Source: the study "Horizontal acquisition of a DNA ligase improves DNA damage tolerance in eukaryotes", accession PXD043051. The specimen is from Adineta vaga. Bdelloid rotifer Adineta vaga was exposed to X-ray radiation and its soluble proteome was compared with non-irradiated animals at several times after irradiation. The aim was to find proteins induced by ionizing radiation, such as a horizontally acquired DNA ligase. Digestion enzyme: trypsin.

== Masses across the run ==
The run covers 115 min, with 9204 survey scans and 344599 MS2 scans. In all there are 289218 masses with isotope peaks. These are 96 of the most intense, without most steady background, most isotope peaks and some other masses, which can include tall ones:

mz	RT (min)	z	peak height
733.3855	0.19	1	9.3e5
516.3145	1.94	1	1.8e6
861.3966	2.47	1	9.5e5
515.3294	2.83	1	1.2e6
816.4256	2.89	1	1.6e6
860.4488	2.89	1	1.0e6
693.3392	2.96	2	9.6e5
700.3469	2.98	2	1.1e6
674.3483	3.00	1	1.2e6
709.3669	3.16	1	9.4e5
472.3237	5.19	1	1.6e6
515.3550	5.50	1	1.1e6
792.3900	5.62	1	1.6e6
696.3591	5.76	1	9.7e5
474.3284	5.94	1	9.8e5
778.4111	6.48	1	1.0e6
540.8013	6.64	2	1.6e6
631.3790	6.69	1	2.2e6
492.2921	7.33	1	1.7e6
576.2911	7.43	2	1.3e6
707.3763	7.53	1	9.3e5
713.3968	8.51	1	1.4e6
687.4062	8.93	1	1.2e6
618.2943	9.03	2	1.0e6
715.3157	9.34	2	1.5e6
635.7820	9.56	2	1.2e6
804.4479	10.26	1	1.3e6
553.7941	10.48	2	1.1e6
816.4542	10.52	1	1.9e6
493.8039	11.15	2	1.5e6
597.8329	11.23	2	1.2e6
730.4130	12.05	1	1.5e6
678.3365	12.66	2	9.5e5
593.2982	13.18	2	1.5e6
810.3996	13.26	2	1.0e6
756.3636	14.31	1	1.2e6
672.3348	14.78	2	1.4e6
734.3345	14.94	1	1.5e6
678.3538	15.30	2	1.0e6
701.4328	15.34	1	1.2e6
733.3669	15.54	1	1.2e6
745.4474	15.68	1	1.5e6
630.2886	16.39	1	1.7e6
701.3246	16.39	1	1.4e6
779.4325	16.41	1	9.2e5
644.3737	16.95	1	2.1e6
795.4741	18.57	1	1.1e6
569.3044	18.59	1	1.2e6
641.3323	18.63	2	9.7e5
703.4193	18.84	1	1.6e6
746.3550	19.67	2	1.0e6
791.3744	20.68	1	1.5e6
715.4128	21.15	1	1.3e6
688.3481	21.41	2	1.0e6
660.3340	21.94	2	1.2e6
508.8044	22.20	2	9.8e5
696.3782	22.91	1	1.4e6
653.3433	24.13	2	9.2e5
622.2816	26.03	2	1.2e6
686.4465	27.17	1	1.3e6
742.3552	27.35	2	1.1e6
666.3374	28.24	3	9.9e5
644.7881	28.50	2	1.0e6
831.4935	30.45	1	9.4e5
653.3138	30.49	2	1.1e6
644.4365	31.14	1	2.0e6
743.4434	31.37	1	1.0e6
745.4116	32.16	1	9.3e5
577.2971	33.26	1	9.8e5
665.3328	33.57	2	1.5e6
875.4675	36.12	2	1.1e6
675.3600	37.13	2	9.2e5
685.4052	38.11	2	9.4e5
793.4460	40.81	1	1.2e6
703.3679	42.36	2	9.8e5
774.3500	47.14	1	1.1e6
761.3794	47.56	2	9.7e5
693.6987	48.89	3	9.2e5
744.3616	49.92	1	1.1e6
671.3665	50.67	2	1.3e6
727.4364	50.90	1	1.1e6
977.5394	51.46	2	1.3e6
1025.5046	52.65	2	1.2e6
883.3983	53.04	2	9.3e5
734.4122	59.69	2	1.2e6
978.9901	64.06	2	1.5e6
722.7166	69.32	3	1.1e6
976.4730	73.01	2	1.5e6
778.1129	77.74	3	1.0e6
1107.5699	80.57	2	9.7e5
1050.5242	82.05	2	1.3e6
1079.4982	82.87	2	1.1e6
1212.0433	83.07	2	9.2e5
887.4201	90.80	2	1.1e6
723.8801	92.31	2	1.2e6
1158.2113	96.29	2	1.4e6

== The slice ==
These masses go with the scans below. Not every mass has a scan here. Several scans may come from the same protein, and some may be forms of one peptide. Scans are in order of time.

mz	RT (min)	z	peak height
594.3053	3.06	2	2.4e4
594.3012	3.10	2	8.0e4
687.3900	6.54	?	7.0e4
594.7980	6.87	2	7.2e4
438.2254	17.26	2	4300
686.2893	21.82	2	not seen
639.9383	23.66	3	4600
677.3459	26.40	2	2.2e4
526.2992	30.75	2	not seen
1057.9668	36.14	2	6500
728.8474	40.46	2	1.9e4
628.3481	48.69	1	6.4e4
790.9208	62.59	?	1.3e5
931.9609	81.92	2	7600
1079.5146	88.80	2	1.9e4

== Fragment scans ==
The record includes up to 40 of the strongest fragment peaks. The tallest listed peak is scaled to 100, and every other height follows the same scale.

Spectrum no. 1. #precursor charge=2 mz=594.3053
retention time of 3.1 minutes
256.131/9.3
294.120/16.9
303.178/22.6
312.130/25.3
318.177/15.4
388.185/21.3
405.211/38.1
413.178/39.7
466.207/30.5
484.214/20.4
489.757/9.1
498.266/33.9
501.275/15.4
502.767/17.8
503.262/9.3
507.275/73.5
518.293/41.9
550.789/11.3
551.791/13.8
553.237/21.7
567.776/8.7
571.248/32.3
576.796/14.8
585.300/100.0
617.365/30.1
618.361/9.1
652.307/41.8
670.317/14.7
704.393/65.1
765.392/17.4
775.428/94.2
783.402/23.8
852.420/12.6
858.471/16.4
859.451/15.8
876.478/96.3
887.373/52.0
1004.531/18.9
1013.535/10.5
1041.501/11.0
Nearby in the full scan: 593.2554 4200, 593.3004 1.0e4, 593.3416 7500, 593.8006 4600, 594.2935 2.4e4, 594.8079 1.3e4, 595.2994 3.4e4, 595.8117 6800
Peaks accounted for: 318.177 = y3 +NGK | 405.211 = y4 +S | 518.293 = y5 +L | 617.365 = y6 +V | 704.393 = y7 +S | 775.428 = y8 +A | 876.478 = y9 +T | 1013.535 = y10 +H | 507.275 = y10++ | 550.789 = y11++ +S | 312.130 = b3 +SSH | 413.178 = b4 +T | 484.214 = b5 +A | 571.248 = b6 +S | 670.317 = b7 +V | 783.402 = b8 +L | 1041.501 = b11 +SNG | 388.185 = y4-NH3 | 858.471 = y9-H2O | 859.451 = y9-NH3 | 498.266 = y10-H2O++ | 294.120 = b3-H2O | 466.207 = b5-H2O | 553.237 = b6-H2O | 652.307 = b7-H2O | 765.392 = b8-H2O | 852.420 = b9-H2O | 585.300 = parent-H2O++
ID: SSHTASVLSNGK
Posterior probability: 99%
Next best: none
Protein: Uncharacterized protein (VCS650_LOCUS13807, A0A814FBS7, Adineta steineri)

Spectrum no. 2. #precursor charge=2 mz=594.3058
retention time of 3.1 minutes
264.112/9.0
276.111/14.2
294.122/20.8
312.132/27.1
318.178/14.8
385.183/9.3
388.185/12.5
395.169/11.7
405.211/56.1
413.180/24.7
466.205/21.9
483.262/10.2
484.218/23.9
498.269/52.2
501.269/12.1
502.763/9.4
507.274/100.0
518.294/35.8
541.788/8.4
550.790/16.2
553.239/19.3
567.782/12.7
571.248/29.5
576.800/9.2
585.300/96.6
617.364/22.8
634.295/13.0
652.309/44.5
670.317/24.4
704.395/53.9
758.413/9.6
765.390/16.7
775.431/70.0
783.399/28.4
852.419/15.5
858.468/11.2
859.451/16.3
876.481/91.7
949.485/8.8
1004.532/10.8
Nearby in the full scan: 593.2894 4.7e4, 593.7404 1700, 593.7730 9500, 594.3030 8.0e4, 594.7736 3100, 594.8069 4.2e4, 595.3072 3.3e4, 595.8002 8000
Same precursor as scan 1 and at about the same time. Shared peaks include scan 1's y4, y5, y6, y7, y8, y9, y10++ and y11++.
Peaks accounted for: 318.178 = y3 +NGK | 405.211 = y4 +S | 518.294 = y5 +L | 617.364 = y6 +V | 704.395 = y7 +S | 775.431 = y8 +A | 876.481 = y9 +T | 507.274 = y10++ +H | 550.790 = y11++ +S | 312.132 = b3 +SSH | 413.180 = b4 +T | 484.218 = b5 +A | 571.248 = b6 +S | 670.317 = b7 +V | 783.399 = b8 +L | 388.185 = y4-NH3 | 501.269 = y5-NH3 | 758.413 = y8-NH3 | 858.468 = y9-H2O | 859.451 = y9-NH3 | 498.269 = y10-H2O++ | 541.788 = y11-H2O++ | 294.122 = b3-H2O | 395.169 = b4-H2O | 466.205 = b5-H2O | 553.239 = b6-H2O | 652.309 = b7-H2O | 765.390 = b8-H2O | 852.419 = b9-H2O | 385.183 = a4 | 585.300 = parent-H2O++
ID: SSHTASVLSNGK
Posterior probability: 99%
Next best: none
Protein: Uncharacterized protein (VCS650_LOCUS13807, A0A814FBS7, Adineta steineri)

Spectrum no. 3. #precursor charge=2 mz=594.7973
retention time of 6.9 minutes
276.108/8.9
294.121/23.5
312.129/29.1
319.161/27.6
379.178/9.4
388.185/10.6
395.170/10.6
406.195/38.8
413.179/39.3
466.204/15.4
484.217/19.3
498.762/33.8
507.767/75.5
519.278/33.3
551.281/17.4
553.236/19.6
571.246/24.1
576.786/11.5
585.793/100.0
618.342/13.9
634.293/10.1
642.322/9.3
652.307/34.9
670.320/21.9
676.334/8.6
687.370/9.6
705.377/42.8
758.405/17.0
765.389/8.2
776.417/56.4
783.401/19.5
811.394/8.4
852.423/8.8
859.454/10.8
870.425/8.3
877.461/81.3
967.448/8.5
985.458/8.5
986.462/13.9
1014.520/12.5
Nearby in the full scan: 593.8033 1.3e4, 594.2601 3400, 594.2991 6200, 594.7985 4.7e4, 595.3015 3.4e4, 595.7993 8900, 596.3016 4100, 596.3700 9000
Against scan 2, this peptide measures about 0.98 Da heavier. The peaks in common include scan 2's b3, b4, b5, b6, b7 and b8. Shifted by that mass: scan 2's y3 to 319.161, y4 to 406.195, y5 to 519.278, y6 to 618.342, y7 to 705.377.
Peaks accounted for: 319.161 = y3 +N(+0.98)GK | 406.195 = y4 +S | 519.278 = y5 +L | 618.342 = y6 +V | 705.377 = y7 +S | 776.417 = y8 +A | 877.461 = y9 +T | 1014.520 = y10 +H | 507.767 = y10++ | 551.281 = y11++ +S | 312.129 = b3 +SSH | 413.179 = b4 +T | 484.217 = b5 +A | 571.246 = b6 +S | 670.320 = b7 +V | 783.401 = b8 +L | 870.425 = b9 +S | 985.458 = b10 +N(+0.98) | 388.185 = y4-H2O | 687.370 = y7-H2O | 758.405 = y8-H2O | 859.454 = y9-H2O | 498.762 = y10-H2O++ | 294.121 = b3-H2O | 395.170 = b4-H2O | 466.204 = b5-H2O | 553.236 = b6-H2O | 652.307 = b7-H2O | 765.389 = b8-H2O | 852.423 = b9-H2O | 967.448 = b10-H2O | 642.322 = a7 | 585.793 = parent-H2O++
ID: SSHTASVLSN(+0.98)GK
Posterior probability: 99%
Next best: none
Protein: Uncharacterized protein (VCS650_LOCUS13807, A0A814FBS7, Adineta steineri)

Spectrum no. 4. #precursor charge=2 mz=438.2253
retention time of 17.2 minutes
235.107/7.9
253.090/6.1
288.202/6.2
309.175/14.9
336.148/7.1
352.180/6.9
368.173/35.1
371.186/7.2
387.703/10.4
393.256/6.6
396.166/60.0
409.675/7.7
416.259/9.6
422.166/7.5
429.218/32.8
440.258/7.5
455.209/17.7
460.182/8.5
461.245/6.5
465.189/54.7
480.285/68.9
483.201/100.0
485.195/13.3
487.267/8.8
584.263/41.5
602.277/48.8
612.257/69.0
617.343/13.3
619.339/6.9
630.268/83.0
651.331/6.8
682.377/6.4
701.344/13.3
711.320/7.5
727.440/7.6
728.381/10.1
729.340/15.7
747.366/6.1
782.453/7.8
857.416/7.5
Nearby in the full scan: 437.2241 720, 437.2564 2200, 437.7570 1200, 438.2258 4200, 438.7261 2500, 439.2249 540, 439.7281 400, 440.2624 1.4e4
Peaks accounted for: 393.256 = y3 +FVK | 480.285 = y4 +S | 617.343 = y5 +H | 309.175 = y5++ | 396.166 = b3 +(-18.01)-EFH | 483.201 = b4 +S | 630.268 = b5 +F | 729.340 = b6 +V | 465.189 = b4-H2O | 612.257 = b5-H2O | 711.320 = b6-H2O | 368.173 = a3 | 455.209 = a4 | 602.277 = a5 | 701.344 = a6 | 429.218 = parent-H2O++ | 235.107 = internal SF
ID: (-18.01)-EFHSFVK
Posterior probability: 70%
Next best: none
Protein: Protein kinase domain-containing protein (EDS130_LOCUS19955, A0A814NYM2, Adineta ricciae), if the peptide is right

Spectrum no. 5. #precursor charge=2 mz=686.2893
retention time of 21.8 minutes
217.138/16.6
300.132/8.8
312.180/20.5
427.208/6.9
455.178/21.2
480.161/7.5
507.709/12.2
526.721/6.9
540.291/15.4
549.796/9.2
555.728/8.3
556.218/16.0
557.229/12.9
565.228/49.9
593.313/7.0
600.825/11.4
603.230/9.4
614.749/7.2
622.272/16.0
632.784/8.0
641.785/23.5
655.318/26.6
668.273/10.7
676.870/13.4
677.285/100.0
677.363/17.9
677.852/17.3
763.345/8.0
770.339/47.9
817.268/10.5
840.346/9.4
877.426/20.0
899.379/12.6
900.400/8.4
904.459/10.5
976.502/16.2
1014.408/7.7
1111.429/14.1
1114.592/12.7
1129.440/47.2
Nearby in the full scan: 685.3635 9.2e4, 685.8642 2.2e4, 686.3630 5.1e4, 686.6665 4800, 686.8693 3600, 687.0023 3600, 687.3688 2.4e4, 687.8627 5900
Peaks accounted for: 312.180 = y2 +HR | 427.208 = y3 +D | 540.291 = y4 +L | 655.318 = y5 +D | 770.339 = y6 +D | 899.379 = y7 +E | 1014.408 = y8 +D | 507.709 = y8++ | 1129.440 = y9 +D | 565.228 = y9++ | 1111.429 = y9-H2O | 556.218 = y9-H2O++ | 455.178 = b4-H2O | 677.285 = parent-H2O++
ID: ELDDEDDLDHR
Posterior probability: 99%
Next best: none
Protein: Clusterin-associated protein 1 (EDS130_LOCUS10902, A0A814B4M8, Adineta ricciae)

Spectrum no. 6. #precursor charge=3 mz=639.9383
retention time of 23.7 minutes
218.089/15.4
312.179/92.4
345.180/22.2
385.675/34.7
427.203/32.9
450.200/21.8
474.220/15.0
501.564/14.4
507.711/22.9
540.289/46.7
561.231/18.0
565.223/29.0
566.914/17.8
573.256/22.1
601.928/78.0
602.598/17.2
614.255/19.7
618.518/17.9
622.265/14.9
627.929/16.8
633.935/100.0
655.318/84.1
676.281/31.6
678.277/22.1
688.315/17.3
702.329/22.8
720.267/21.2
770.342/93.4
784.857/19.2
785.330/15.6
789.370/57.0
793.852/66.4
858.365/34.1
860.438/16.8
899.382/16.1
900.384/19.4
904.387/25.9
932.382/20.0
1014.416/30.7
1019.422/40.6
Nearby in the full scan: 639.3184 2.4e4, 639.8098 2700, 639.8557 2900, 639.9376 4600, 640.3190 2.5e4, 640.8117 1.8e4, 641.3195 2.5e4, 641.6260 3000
Against scan 5, this peptide measures about 546.23 Da heavier. The peaks in common include that scan's y3, y4, y5, y6, y7, y8, y8++ and y9++.
Peaks accounted for: 312.179 = y2 +HR | 427.203 = y3 +D | 540.289 = y4 +L | 655.318 = y5 +D | 770.342 = y6 +D | 385.675 = y6++ | 899.382 = y7 +E | 450.200 = y7++ | 1014.416 = y8 +D | 507.711 = y8++ | 565.223 = y9++ +D | 793.852 = y13++ | 858.365 = y14++ +E | 676.281 = b6 | 789.370 = b7 +L | 904.387 = b8 +D | 1019.422 = b9 +D | 784.857 = y13-H2O++ | 785.330 = y13-NH3++ | 633.935 = parent-H2O+++ | 345.180 = internal ESK | 474.220 = internal ESKE
ID: DSESKELDDEDDLDHR
Posterior probability: 99%
Next best: none
Protein: Clusterin-associated protein 1 (EDS130_LOCUS10902, A0A814B4M8, Adineta ricciae)

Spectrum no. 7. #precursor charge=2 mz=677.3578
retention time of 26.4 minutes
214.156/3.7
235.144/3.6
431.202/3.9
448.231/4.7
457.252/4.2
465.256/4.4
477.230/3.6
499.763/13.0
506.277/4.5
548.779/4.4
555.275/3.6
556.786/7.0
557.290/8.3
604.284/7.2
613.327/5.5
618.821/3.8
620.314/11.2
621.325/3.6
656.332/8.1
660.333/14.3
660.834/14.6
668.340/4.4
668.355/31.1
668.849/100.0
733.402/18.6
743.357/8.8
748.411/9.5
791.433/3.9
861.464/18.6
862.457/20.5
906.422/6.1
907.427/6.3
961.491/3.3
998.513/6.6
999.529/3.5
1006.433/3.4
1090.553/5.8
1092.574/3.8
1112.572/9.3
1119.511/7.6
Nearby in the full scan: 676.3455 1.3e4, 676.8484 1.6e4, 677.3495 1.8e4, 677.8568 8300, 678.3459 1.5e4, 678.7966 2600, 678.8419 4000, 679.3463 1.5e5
Peaks accounted for: 506.277 = y4 | 733.402 = y6 +NL | 861.464 = y7 +Q | 998.513 = y8 +H | 499.763 = y8++ | 1112.572 = y9 +N | 556.786 = y9++ | 613.327 = y10++ +L | 604.284 = b5-NH3 | 214.156 = a2 | 668.355 = parent-H2O++ | 668.849 = parent-NH3++ | 557.290 = y9++ isotope
ID: QLNHQNLMSLR
Posterior probability: 95%
Next best: none
Protein: Protein kinase domain-containing protein (EDS130_LOCUS19955, A0A814NYM2, Adineta ricciae)

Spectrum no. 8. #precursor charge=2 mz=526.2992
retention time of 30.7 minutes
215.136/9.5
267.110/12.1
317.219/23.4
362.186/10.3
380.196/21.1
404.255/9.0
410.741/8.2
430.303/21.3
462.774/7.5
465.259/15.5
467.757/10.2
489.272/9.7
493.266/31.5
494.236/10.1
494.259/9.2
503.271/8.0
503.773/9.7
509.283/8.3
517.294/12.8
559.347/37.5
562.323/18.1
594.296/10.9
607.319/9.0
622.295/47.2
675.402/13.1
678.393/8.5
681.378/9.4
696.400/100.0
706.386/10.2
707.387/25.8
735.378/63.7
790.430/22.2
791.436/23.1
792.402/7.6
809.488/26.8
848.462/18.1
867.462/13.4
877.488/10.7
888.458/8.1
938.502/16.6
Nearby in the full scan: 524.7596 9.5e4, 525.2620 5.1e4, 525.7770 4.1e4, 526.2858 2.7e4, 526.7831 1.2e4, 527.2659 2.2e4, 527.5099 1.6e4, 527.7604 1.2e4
Peaks accounted for: 317.219 = y3 +LGK | 430.303 = y4 +L | 559.347 = y5 +E | 696.400 = y6 +H | 809.488 = y7 +L | 622.295 = b6 | 735.378 = b7 +L | 848.462 = b8 +L | 678.393 = y6-H2O | 489.272 = y9-NH3++ | 888.458 = b9-NH3 | 594.296 = a6 | 707.387 = a7 | 517.294 = parent-H2O++ | 267.110 = internal HE | 380.196 = internal LHE | 494.236 = internal NLHE
ID: GANLHELLGK
Posterior probability: 99%
Next best: none
Protein: Clusterin-associated protein 1 (EDS130_LOCUS10902, A0A814B4M8, Adineta ricciae)

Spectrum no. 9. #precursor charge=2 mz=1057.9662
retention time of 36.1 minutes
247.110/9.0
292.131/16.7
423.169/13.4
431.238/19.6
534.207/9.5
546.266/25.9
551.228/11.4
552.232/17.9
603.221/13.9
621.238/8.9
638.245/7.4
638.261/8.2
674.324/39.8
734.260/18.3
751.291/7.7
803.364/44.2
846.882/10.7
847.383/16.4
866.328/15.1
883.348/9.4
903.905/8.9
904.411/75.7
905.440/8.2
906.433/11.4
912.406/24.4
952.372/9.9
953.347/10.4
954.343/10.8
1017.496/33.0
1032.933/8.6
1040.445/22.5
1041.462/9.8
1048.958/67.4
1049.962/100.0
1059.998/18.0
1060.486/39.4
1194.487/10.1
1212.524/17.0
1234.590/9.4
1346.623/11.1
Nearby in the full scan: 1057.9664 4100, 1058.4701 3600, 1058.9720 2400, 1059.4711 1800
Peaks accounted for: 431.238 = y3 +QQR | 546.266 = y4 +D | 674.324 = y5 +Q | 803.364 = y6 +E | 904.411 = y7 +T | 1017.496 = y8 +L | 1346.623 = y11 +NSQ | 846.882 = y14++ +QAM(+15.99) | 912.406 = y15++ +M | 292.131 = b2 +QY | 423.169 = b3 +M | 551.228 = b4 +Q | 883.348 = b7 +AM(+15.99)N | 903.905 = y15-NH3++ | 534.207 = b4-NH3 | 751.291 = b6-H2O | 866.328 = b7-NH3 | 952.372 = b8-H2O | 953.347 = b8-NH3 | 1194.487 = b10-NH3 | 1048.958 = parent-H2O++ | 847.383 = y14++ isotope | 954.343 = b8-NH3 isotope
ID: QYMQAM(+15.99)NSQLTEQDQQR
Posterior probability: 99%
Next best: none
Protein: a variant or close relative of Clusterin-associated protein 1 (EDS130_LOCUS10902, A0A814B4M8, Adineta ricciae)

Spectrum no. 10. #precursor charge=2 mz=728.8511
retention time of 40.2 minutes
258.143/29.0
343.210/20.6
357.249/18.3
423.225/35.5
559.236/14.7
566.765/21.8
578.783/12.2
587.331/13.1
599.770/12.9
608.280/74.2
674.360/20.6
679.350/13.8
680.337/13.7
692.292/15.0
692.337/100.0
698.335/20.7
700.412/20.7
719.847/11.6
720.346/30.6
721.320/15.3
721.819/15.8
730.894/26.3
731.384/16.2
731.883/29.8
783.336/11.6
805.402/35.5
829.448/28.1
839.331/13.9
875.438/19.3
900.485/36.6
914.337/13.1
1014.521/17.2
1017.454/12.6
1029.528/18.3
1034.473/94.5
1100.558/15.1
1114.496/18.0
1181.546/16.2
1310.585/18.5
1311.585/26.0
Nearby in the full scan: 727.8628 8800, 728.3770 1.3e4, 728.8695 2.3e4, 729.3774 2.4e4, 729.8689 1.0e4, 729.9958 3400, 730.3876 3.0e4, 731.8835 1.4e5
Peaks accounted for: 423.225 = y3 +FEK | 783.336 = y6 +MND | 1114.496 = y9 +PSF | 343.210 = b3 +SVR | 674.360 = b6 +PSF | 805.402 = b7 +M | 1034.473 = b9 +ND | 1181.546 = b10 +F | 1310.585 = b11 +E | 258.143 = y2-H2O | 719.847 = parent-H2O++ | 1311.585 = b11 isotope
ID: SVRPSFMNDFEK
Posterior probability: 99%
Next best: none
Protein: Clusterin-associated protein 1 (EDS130_LOCUS10902, A0A814B4M8, Adineta ricciae)

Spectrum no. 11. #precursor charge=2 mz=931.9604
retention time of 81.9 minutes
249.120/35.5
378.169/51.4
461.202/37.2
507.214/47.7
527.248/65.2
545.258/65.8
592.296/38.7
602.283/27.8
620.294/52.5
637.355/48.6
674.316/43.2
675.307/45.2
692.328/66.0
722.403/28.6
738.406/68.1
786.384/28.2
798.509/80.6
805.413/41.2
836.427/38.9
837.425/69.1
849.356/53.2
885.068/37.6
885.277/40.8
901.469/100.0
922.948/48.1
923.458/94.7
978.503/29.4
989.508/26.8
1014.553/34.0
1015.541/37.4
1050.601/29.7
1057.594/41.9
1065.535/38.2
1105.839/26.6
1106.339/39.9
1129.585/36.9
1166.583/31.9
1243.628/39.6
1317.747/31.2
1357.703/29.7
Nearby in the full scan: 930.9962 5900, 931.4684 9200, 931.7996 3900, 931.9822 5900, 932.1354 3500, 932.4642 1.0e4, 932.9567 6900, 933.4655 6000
Peaks accounted for: no assignments
ID: no reliable match

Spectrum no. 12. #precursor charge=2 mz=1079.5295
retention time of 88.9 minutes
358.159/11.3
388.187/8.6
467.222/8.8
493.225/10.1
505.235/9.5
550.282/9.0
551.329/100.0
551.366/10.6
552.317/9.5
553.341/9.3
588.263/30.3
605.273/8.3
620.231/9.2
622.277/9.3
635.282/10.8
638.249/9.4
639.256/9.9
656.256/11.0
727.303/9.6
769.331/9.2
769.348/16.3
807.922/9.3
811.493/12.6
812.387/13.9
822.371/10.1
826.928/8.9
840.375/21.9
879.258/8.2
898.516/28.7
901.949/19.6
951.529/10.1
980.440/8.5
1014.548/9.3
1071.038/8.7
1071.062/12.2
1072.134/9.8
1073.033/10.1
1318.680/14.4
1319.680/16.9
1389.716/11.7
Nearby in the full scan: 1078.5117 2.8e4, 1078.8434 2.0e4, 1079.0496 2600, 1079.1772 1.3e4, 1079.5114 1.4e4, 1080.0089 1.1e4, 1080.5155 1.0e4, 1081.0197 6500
Peaks accounted for: no assignments
ID: unassigned

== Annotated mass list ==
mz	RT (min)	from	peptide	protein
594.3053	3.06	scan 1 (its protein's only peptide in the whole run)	SSHTASVLSNGK	Uncharacterized protein (A0A814FBS7) (rests on one peptide)
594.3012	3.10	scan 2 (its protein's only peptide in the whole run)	SSHTASVLSNGK	Uncharacterized protein (A0A814FBS7) (rests on one peptide)
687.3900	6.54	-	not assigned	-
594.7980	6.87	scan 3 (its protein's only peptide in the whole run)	SSHTASVLSN(+0.98)GK	Uncharacterized protein (A0A814FBS7) (rests on one peptide)
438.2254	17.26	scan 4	(-18.01)-EFHSFVK (uncertain)	Protein kinase domain-containing protein (A0A814NYM2), if the peptide is right
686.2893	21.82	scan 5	ELDDEDDLDHR	Clusterin-associated protein 1 (A0A814B4M8)
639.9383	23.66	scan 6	DSESKELDDEDDLDHR	Clusterin-associated protein 1 (A0A814B4M8)
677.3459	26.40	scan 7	QLNHQNLMSLR	Protein kinase domain-containing protein (A0A814NYM2)
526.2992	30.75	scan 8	GANLHELLGK	Clusterin-associated protein 1 (A0A814B4M8)
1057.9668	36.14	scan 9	QYMQAM(+15.99)NSQLTEQDQQR	a variant or close relative of Clusterin-associated protein 1 (A0A814B4M8)
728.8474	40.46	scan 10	SVRPSFMNDFEK	Clusterin-associated protein 1 (A0A814B4M8)
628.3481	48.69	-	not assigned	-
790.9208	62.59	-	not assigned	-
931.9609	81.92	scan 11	not assigned	-
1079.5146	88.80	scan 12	not assigned	-

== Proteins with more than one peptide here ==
- Scans 5, 6, 8, 9 and 10: 5 peptides of Clusterin-associated protein 1 (EDS130_LOCUS10902, A0A814B4M8, Adineta ricciae) or of its close relatives.